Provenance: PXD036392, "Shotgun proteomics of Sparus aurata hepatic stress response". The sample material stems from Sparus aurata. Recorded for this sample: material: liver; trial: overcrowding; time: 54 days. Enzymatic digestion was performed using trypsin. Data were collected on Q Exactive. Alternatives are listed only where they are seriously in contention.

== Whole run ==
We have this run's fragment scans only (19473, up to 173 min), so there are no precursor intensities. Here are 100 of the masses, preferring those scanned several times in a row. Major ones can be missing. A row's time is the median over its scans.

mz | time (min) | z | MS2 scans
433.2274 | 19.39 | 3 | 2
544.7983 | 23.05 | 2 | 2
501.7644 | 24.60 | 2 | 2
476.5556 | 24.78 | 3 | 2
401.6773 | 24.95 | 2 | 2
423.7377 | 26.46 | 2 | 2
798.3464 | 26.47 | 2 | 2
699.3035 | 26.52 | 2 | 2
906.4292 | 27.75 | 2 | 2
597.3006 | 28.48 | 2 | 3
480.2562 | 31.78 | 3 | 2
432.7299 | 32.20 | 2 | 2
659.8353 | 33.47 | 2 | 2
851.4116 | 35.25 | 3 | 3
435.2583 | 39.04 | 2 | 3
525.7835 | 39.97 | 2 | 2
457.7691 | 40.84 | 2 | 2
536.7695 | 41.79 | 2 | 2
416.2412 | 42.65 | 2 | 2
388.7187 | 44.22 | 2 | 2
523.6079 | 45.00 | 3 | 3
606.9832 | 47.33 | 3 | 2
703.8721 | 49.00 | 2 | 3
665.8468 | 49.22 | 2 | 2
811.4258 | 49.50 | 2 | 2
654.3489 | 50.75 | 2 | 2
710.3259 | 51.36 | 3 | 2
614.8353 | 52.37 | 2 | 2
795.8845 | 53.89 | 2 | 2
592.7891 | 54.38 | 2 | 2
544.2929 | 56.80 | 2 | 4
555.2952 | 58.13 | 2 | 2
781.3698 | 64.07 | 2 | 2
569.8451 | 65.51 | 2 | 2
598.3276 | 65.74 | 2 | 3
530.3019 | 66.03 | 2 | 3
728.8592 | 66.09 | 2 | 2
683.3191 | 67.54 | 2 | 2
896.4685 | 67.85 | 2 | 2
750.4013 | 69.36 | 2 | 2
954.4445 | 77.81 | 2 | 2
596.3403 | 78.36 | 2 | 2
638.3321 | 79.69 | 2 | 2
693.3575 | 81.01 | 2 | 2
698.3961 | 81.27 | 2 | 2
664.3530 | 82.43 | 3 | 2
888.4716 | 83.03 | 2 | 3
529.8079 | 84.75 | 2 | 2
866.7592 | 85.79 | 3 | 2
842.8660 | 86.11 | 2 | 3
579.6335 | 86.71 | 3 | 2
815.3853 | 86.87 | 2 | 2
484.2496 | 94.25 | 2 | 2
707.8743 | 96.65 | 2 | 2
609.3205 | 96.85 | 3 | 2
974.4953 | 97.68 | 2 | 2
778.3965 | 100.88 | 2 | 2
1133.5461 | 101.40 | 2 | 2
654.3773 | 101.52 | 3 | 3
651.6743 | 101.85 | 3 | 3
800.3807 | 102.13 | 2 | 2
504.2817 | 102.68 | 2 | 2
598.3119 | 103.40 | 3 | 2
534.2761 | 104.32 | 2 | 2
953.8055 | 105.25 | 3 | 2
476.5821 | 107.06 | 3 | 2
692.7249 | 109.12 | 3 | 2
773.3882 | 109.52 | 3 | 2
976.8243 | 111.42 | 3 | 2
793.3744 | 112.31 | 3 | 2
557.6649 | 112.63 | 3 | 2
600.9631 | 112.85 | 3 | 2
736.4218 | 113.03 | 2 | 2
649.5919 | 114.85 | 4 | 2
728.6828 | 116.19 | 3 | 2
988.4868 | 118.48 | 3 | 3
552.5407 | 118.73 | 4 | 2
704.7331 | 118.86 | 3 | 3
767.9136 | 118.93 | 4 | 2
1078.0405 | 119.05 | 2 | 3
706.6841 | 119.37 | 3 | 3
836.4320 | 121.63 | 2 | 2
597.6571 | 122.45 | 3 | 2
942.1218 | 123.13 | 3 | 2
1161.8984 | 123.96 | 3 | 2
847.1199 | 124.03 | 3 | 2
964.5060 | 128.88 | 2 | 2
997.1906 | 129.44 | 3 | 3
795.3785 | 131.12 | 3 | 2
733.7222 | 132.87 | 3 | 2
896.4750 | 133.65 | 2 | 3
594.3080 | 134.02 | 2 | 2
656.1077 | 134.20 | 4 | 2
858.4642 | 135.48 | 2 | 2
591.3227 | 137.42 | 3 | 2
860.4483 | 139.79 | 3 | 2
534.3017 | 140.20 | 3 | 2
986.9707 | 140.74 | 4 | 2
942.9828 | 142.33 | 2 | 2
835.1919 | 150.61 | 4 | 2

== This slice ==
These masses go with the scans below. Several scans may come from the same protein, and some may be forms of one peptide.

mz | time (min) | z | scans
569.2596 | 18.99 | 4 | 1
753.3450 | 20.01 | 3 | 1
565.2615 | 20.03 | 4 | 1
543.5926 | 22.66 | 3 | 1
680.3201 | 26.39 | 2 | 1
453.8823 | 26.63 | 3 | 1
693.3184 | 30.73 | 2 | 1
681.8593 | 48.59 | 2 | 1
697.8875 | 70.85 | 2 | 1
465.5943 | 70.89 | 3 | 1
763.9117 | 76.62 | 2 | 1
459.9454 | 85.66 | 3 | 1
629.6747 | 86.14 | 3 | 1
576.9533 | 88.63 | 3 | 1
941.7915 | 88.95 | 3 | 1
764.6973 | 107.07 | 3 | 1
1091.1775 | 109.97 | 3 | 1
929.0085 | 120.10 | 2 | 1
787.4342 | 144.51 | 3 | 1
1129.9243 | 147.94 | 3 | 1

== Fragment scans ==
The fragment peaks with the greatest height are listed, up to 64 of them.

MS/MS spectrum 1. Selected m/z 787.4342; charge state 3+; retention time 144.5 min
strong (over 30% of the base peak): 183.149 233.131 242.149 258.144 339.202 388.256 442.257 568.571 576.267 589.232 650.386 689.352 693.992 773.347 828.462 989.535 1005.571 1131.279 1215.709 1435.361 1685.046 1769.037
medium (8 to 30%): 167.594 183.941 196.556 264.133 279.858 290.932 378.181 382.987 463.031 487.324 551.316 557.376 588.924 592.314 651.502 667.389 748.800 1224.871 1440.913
Rank 1: M[Oxidation]ISDLIASGIQPLQNLYVIQK (0.90)
From: Maleylacetoacetate isomerase (GSTZ1, A0A671U8C5)
Ions assigned: y3 388.256, y4 487.324, y5 650.386, y8 1005.571, y10 1215.709, b5 576.267, b6 689.352, y2-NH3 258.144, y9-NH3++ 551.316, a2 233.131, int(IQP) 339.202

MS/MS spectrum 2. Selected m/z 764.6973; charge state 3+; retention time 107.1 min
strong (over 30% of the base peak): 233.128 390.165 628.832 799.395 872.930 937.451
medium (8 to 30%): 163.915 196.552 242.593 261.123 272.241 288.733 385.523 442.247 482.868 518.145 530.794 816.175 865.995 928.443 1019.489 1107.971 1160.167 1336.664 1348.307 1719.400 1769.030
Rank 1: SAPYEFPEDSPIEQLEERR (0.60)
From: AMP deaminase (AMPD2, A0A671TWI6), if the peptide is right
Ions assigned: y10++ 628.832, y13++ 799.395, y14++ 872.930, y15++ 937.451, y3-H2O 442.247, y15-H2O++ 928.443, int(PYE) 390.165

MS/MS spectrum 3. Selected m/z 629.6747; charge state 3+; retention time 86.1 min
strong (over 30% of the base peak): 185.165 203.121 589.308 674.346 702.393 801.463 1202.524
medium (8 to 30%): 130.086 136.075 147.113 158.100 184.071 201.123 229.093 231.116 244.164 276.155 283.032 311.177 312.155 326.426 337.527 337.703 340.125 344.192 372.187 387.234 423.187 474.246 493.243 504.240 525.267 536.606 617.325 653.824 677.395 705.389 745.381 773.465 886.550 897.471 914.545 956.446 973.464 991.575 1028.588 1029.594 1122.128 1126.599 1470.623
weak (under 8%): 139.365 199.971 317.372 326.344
Rank 1: FGRLDIVINNAGINNEK (0.99)
From: 15-hydroxyprostaglandin dehydrogenase [NAD(+)] (hpgd, A0A671U0X7)
Ions assigned: y1 147.113, y2 276.155, y4 504.240, y5 617.325, y6 674.346, y7 745.381, y9 973.464, b5 589.308, b6 702.393, b7 801.463, b8 914.545, b9 1028.588, y1-NH3 130.086, y3-H2O 372.187, y9-NH3 956.446, a7 773.465, a8 886.550, int(NN) 229.093

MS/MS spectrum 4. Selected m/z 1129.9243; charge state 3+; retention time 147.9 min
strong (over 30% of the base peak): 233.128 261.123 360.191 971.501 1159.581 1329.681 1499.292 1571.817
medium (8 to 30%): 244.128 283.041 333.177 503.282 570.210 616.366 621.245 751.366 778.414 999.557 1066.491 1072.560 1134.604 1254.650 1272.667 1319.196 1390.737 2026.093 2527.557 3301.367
Rank 1: DIYPYVIQELRPTLDELGISTPEELGIDKA (0.90)
From: Cytochrome c oxidase subunit 5A, mitochondrial (COX5A, A0A671WGU6)
Ions assigned: y3 333.177, y5 503.282, y6 616.366, y9 971.501, y10 1072.560, y11 1159.581, y12 1272.667, y13 1329.681, y15 1571.817, y24++ 1319.196, b6 751.366, b11 1390.737, y12-H2O 1254.650, int(YP-CO) 233.128, int(DK) 244.128, int(YP) 261.123, int(PYV) 360.191

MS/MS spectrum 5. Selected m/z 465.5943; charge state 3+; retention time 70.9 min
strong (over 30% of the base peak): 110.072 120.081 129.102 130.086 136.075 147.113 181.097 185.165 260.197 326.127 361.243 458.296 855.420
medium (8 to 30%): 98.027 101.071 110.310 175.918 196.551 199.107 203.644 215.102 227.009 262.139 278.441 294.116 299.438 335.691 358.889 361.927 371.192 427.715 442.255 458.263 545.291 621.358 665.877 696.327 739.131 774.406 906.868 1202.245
Rank 1: FKVDVGQYPTIK (0.90)
From: Maleylacetoacetate isomerase (GSTZ1, A0A671U8C5)
Ions assigned: y1 147.113, y2 260.197, y3 361.243, y4 458.296, y5 621.358, b7 774.406, y1-H2O 129.102, y1-NH3 130.086, int(VDVG) 371.192, imm. Q 101.071, imm. F 120.081, imm. Y 136.075

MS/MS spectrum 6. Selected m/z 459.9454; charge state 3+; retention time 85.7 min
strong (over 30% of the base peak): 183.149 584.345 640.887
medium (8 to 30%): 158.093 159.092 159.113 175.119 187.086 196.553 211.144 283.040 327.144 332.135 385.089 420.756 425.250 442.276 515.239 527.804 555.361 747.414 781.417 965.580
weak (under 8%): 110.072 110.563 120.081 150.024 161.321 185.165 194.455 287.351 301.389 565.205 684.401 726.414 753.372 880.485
Rank 1: PLLVDRELPGLR (0.99)
From: N-myc downstream regulated 1a (NDRG1, A0A671YEM3)
Ions assigned: y1 175.119, y4 442.276, y5 555.361, y6 684.401, y7++ 420.756, y9++ 527.804, y10++ 584.345, y11++ 640.887, b2 211.144, y1-NH3 158.093, y4-NH3 425.250, a2 183.149

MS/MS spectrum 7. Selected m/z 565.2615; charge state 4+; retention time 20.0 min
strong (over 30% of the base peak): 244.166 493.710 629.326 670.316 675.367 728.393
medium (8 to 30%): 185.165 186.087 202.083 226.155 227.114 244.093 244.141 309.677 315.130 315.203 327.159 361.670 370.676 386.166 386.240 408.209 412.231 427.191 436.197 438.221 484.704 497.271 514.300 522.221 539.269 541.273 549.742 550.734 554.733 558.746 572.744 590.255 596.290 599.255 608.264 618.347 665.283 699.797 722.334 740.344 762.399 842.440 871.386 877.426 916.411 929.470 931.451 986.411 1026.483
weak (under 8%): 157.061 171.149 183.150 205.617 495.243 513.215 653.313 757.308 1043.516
Rank 1: GRSHTGGSMDGTANSNVDQAAPK (0.99)
From: N-myc downstream regulated 1a (NDRG1, A0A671YEM3)
Ions assigned: y2 244.166, y3 315.203, y4 386.240, y5 514.300, y6 629.326, y7 728.393, y8 842.440, y9 929.470, y10 1043.516, b4 438.221, b5 539.269, b6 596.290, b7 653.313, b7++ 327.159, b8 740.344, b8++ 370.676, b9 871.386, b9++ 436.197, b10 986.411, b10++ 493.710, b11++ 522.221, b12++ 572.744, b13++ 608.264, b14++ 665.283, y2-H2O 226.155, y5-NH3 497.271, y10-NH3 1026.483, b8-H2O 722.334, b8-H2O++ 361.670, b9-H2O++ 427.191, b10-H2O++ 484.704, b11-H2O++ 513.215, b13-H2O++ 599.255, b15-H2O++ 699.797, b16-NH3++ 757.308, int(AN) 186.087, int(NS) 202.083, int(DQ) 244.093, int(DQA) 315.130, int(DQAA) 386.166
Probably co-isolated: SRPAEEM[Oxidation]DSGPISSSK [z=3] - b2 244.141, y4 408.209, b4 412.231, b5 541.273, y6 618.347, b6 670.316, y7 675.367, y8 762.399, y9 877.426

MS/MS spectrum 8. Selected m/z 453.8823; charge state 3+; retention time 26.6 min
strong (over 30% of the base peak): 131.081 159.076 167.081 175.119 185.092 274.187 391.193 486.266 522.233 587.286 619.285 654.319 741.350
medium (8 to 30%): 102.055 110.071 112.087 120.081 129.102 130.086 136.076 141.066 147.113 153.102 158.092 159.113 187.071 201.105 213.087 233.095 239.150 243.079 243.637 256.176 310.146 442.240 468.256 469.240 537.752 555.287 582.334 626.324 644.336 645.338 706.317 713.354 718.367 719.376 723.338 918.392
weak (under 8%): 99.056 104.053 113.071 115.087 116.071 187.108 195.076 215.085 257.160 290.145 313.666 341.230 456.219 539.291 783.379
Rank 1: DAVRPDSPMTDR (0.99)
From: Tetratricopeptide repeat protein 38 (TTC38, A0A671YTU2)
Ions assigned: y1 175.119, y2 290.145, y3 391.193, y4 522.233, y5 619.285, y5++ 310.146, y6 706.317, y8 918.392, y9++ 537.752, y10++ 587.286, b2 187.071, b4 442.240, b5 539.291, b6 654.319, b7 741.350, y1-NH3 158.092, b7-H2O 723.338, a2 159.076, a6 626.324, a7 713.354, int(SP-H2O) 167.081, int(SP) 185.092, int(PD) 213.087, int(MT-H2O) 215.085, int(MT) 233.095, int(VR) 256.176, int(RPDS) 456.219, int(VRPD) 468.256, imm. M 104.053, imm. R-NH3 112.087

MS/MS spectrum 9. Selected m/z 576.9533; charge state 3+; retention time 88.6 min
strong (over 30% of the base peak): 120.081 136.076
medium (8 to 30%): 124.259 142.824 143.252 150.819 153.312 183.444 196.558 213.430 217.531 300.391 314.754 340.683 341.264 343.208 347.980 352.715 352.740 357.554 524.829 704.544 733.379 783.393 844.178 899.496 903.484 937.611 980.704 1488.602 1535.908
Rank 1: YFEDVTAAVSEVRDK (0.60)
From: a variant or close relative of Tripartite motif-containing protein 16-like (LOC115581352, A0A671U8V9), if the peptide is right
Ions assigned: y6 733.379, y8 903.484, y14++ 783.393, imm. F 120.081, imm. Y 136.076

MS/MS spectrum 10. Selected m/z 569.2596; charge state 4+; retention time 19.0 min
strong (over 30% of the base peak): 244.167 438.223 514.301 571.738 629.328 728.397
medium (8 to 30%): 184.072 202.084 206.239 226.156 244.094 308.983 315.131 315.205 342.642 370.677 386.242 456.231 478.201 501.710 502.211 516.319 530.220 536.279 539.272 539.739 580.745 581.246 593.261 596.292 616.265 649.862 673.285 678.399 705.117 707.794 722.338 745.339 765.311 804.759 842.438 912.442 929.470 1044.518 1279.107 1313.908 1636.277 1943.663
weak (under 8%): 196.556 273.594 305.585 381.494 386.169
Compared with scan 7, the neutral mass is about 15.99 Da heavier. Recurring here: that scan's y2, y3, y4, y5, y6, y7, y8 and y9. Moved by the same mass, divided by the ion's charge: scan 7's b10++ to 501.710, b11++ to 530.220, b12++ to 580.745, b13++ to 616.265, b14++ to 673.285.
Rank 1: GRSHTGGSM[Oxidation]DGTANSNVDQAAPK (0.99)
From: N-myc downstream regulated 1a (NDRG1, A0A671YEM3)
Ions assigned: y2 244.167, y3 315.205, y4 386.242, y5 514.301, y6 629.328, y7 728.397, y8 842.438, y9 929.470, b4 438.223, b5 539.272, b6 596.292, b8++ 370.677, b10++ 501.710, b11++ 530.220, b12++ 580.745, b13++ 616.265, b14++ 673.285, b15+++ 478.201, y2-H2O 226.156, y9-NH3 912.442, y9-H2O++ 456.231, b8-H2O 722.338, b12-H2O++ 571.738, b15-H2O++ 707.794, b16-NH3++ 765.311, int(NS-H2O) 184.072, int(NS) 202.084, int(DQ) 244.094, int(DQA) 315.131, int(DQAA) 386.169, b10++ iso1 502.211, b12++ iso1 581.246

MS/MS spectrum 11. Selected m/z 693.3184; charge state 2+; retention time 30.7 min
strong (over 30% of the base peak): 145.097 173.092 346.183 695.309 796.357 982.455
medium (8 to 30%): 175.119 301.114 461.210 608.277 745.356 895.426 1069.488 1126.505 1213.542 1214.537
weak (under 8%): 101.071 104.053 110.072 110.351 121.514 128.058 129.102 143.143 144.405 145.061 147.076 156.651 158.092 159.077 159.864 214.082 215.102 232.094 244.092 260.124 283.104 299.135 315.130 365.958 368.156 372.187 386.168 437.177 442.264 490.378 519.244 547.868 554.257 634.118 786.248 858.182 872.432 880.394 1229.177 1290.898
Rank 1: TASGSSVTSFDGNR (0.99)
From: N-myc downstream regulated 1a (NDRG1, A0A671YEM3)
Ions assigned: y1 175.119, y3 346.183, y4 461.210, y5 608.277, y6 695.309, y7 796.357, y8 895.426, y9 982.455, y10 1069.488, y11 1126.505, y12 1213.542, b2 173.092, b3 260.124, y1-NH3 158.092, b4-H2O 299.135, b5-H2O 386.168, a2 145.097, int(SG) 145.061, int(AS) 159.077, int(SGS-H2O) 214.082, int(SGS) 232.094, y12 iso1 1214.537

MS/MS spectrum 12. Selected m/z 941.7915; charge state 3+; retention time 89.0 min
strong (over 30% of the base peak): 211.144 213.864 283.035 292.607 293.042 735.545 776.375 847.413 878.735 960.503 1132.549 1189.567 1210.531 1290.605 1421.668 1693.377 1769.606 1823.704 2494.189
Rank 1: ANSNLIHSEEDPILTGGDIAVNSEAEK (0.90)
From: Metalloendopeptidase (LOC115580129, A0A671UKZ9)
Ions assigned: y7 776.375, y8 847.413, y9 960.503, y11 1132.549, y12 1189.567, y13 1290.605, b11 1210.531, int(PI) 211.144

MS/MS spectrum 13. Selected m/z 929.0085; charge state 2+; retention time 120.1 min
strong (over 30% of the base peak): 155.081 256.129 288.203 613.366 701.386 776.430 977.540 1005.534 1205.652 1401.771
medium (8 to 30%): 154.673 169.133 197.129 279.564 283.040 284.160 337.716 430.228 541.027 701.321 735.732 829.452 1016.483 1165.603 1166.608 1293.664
Rank 1: SLPGTPVSITQYPIDLR (0.90)
From: AMP deaminase (AMPD2, A0A671TWI6)
Ions assigned: y2 288.203, y5 613.366, y6 776.430, y8 1005.534, y10 1205.652, y12 1401.771, y12++ 701.386, int(PGT) 256.129, int(PVS) 284.160, int(SITQ) 430.228

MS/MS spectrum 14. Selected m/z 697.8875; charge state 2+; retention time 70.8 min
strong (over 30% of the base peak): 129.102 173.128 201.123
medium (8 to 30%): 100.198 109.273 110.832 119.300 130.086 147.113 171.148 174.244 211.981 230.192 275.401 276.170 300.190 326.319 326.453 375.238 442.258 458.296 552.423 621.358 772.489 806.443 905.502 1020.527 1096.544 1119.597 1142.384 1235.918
The same neutral mass as scan 5, in a different charge state and at about the same time. Shared peaks include that scan's y1, y4 and y5.
Rank 1: FKVDVGQYPTIK (0.99)
From: Maleylacetoacetate isomerase (GSTZ1, A0A671U8C5)
Ions assigned: y1 147.113, y4 458.296, y5 621.358, y7 806.443, y8 905.502, y9 1020.527, y10 1119.597, b2 276.170, b3 375.238, y1-H2O 129.102, y1-NH3 130.086

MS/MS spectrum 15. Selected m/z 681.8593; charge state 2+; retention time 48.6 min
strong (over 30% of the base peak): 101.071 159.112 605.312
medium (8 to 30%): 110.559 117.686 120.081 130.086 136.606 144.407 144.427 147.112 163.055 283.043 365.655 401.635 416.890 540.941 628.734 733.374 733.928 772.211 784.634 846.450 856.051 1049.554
Rank 1: SVQTTLQTDEIK (0.90)
From: Erlin-1 (ERLIN1, A0A671YNM8)
Ions assigned: y1 147.112, y5 605.312, y6 733.374, y7 846.450, y1-NH3 130.086, a2 159.112, imm. Q 101.071

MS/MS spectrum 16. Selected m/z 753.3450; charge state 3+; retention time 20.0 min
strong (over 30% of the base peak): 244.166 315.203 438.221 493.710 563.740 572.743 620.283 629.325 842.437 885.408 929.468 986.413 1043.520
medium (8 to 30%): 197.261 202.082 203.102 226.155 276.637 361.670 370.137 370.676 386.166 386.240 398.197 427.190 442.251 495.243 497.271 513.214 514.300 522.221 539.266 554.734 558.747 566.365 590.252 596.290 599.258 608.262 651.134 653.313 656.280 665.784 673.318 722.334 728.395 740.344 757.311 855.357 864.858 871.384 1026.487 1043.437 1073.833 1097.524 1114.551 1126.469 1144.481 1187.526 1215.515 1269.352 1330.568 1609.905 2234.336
The same neutral mass as scan 7, in a different charge state and at about the same time. Shared peaks include that scan's y3, y4, y5, y6, y7, y8, y9 and y10.
Rank 1: GRSHTGGSMDGTANSNVDQAAPK (0.99)
From: N-myc downstream regulated 1a (NDRG1, A0A671YEM3)
Ions assigned: y2 244.166, y3 315.203, y4 386.240, y5 514.300, y6 629.325, y7 728.395, y8 842.437, y9 929.468, y10 1043.520, y11 1114.551, b4 438.221, b5 539.266, b6 596.290, b7 653.313, b8 740.344, b8++ 370.676, b9 871.384, b10 986.413, b10++ 493.710, b11 1043.437, b11++ 522.221, b12 1144.481, b12++ 572.743, b13 1215.515, b13++ 608.262, y2-H2O 226.155, y5-NH3 497.271, y10-NH3 1026.487, y11-NH3 1097.524, b8-H2O 722.334, b8-H2O++ 361.670, b9-H2O++ 427.190, b11-H2O++ 513.214, b12-H2O 1126.469, b12-H2O++ 563.740, b13-H2O++ 599.258, b14-H2O++ 656.280, b16-NH3++ 757.311, a13 1187.526, int(NS) 202.082, int(DQAA) 386.166

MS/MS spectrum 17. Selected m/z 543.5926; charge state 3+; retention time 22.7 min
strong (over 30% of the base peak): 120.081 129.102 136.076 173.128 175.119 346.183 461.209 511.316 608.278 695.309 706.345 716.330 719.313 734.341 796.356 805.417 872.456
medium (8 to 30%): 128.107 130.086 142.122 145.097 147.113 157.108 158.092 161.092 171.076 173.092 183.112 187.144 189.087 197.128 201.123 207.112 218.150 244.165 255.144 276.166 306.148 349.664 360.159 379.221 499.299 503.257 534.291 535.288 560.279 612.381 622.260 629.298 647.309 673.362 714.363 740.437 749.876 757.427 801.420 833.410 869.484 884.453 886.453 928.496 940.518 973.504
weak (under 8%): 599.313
Against scan 11, the neutral mass is about 243.13 Da heavier. The peaks in common include that scan's y1, y3, y4, y5, y6 and y7. Moved by the same mass: that scan's b3 to 503.257 (b5 here).
Rank 1: SRTASGSSVTSFDGNR (0.99)
From: N-myc downstream regulated 1a (NDRG1, A0A671YEM3)
Ions assigned: y1 175.119, y3 346.183, y4 461.209, y5 608.278, y6 695.309, y7 796.356, b5 503.257, b6 560.279, b7 647.309, b8 734.341, b9 833.410, y1-H2O 157.108, y1-NH3 158.092, b7-H2O 629.298, b8-H2O 716.330, b15-NH3++ 719.313, a8 706.345, a9 805.417, int(TA-CO) 145.097, int(TS-CO) 161.092, int(TS-H2O) 171.076, int(TA) 173.092, int(VT-CO) 173.128, int(VT-H2O) 183.112, int(TS) 189.087, int(VT) 201.123, imm. F 120.081

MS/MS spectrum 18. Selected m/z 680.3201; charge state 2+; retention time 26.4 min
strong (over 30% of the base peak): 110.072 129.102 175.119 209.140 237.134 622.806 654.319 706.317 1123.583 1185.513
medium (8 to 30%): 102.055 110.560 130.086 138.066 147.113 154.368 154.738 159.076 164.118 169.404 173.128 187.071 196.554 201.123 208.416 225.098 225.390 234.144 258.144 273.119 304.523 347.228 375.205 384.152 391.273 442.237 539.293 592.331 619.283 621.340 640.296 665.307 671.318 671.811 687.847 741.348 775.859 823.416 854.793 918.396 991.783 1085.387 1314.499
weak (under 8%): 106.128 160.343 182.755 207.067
The same neutral mass as scan 8, in a different charge state and at about the same time. Recurring here: scan 8's b4, b5, b6, b7, y1, y5, y6 and y8.
Rank 1: DAVRPDSPMTDR (0.99)
From: Tetratricopeptide repeat protein 38 (TTC38, A0A671YTU2)
Ions assigned: y1 175.119, y5 619.283, y6 706.317, y8 918.396, y11++ 622.806, b2 187.071, b4 442.237, b5 539.293, b6 654.319, b7 741.348, b11 1185.513, y2-NH3 273.119, a2 159.076, a3 258.144, precursor-H2O++ 671.318, precursor-NH3++ 671.811

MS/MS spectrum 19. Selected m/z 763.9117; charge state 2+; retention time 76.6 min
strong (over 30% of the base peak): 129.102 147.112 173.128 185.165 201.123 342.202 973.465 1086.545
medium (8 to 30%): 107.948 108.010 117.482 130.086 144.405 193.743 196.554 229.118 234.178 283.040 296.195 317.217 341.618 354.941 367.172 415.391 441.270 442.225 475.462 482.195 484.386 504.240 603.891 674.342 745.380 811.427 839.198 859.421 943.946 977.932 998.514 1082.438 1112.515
Compared with scan 3, this peptide measures about 360.19 Da lighter. Shared peaks include scan 3's y1, y4, y6, y7 and y9. Moved by the same mass: that scan's b5 to 229.118 (b2 here), b6 to 342.202 (b3 here), b7 to 441.270 (b4 here).
Rank 1: LDIVINNAGINNEK (0.99)
From: 15-hydroxyprostaglandin dehydrogenase [NAD(+)] (hpgd, A0A671U0X7)
Ions assigned: y1 147.112, y4 504.240, y6 674.342, y7 745.380, y8 859.421, y9 973.465, y10 1086.545, b2 229.118, b3 342.202, b4 441.270, y1-H2O 129.102, y1-NH3 130.086, a2 201.123

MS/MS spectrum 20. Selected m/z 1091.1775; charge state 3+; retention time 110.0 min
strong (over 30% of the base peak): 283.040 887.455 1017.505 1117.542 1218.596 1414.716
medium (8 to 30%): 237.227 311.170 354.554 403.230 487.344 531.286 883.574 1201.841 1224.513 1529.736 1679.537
Rank 1: ESASFLEDTYKNDELDPVTTEEQVQEVR (0.90)
From: Mitofusin 2 (MFN2, A0A671TSR2)
Ions assigned: y3 403.230, y4 531.286, y7 887.455, y9 1117.542, y10 1218.596, y12 1414.716, y13 1529.736

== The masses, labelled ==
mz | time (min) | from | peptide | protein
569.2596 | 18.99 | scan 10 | GRSHTGGSM[Oxidation]DGTANSNVDQAAPK | NDRG1
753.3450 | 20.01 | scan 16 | GRSHTGGSMDGTANSNVDQAAPK | NDRG1
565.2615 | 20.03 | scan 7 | GRSHTGGSMDGTANSNVDQAAPK | NDRG1
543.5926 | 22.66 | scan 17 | SRTASGSSVTSFDGNR | NDRG1
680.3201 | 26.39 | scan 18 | DAVRPDSPMTDR | TTC38
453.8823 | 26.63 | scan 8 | DAVRPDSPMTDR | TTC38
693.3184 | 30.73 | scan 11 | TASGSSVTSFDGNR | NDRG1
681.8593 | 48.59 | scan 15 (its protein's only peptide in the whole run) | SVQTTLQTDEIK | ERLIN1 (rests on one peptide)
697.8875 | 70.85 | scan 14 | FKVDVGQYPTIK | GSTZ1
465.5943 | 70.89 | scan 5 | FKVDVGQYPTIK | GSTZ1
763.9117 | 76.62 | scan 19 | LDIVINNAGINNEK | hpgd
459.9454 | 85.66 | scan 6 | PLLVDRELPGLR | NDRG1
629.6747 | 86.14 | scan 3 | FGRLDIVINNAGINNEK | hpgd
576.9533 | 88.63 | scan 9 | YFEDVTAAVSEVRDK (uncertain) | a variant or close relative of Tripartite motif-containing protein 16-like (A0A671U8V9), if the peptide is right
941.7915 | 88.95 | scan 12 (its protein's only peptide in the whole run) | ANSNLIHSEEDPILTGGDIAVNSEAEK | Metalloendopeptidase (A0A671UKZ9) (rests on one peptide)
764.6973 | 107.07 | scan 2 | SAPYEFPEDSPIEQLEERR (uncertain) | AMPD2, if the peptide is right
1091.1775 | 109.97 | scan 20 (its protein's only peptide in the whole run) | ESASFLEDTYKNDELDPVTTEEQVQEVR | MFN2 (rests on one peptide)
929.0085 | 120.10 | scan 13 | SLPGTPVSITQYPIDLR | AMPD2
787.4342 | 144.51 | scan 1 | M[Oxidation]ISDLIASGIQPLQNLYVIQK | GSTZ1
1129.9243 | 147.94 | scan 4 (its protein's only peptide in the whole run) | DIYPYVIQELRPTLDELGISTPEELGIDKA | COX5A (rests on one peptide)

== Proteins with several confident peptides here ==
- Scans 1, 5 and 14: 2 peptides of Maleylacetoacetate isomerase (GSTZ1, A0A671U8C5). These scans cover residues 102-122 and 176-187 of its 216 residues.
- Scans 3 and 19: 2 peptides of 15-hydroxyprostaglandin dehydrogenase [NAD(+)] (hpgd, A0A671U0X7). These scans cover residues 82-98 of its 261 residues.
- Scans 6, 7, 10, 11, 16 and 17: 4 peptides of N-myc downstream regulated 1a (NDRG1, A0A671YEM3). These scans cover residues 10-21, 323-338 and 369-391 of its 397 residues.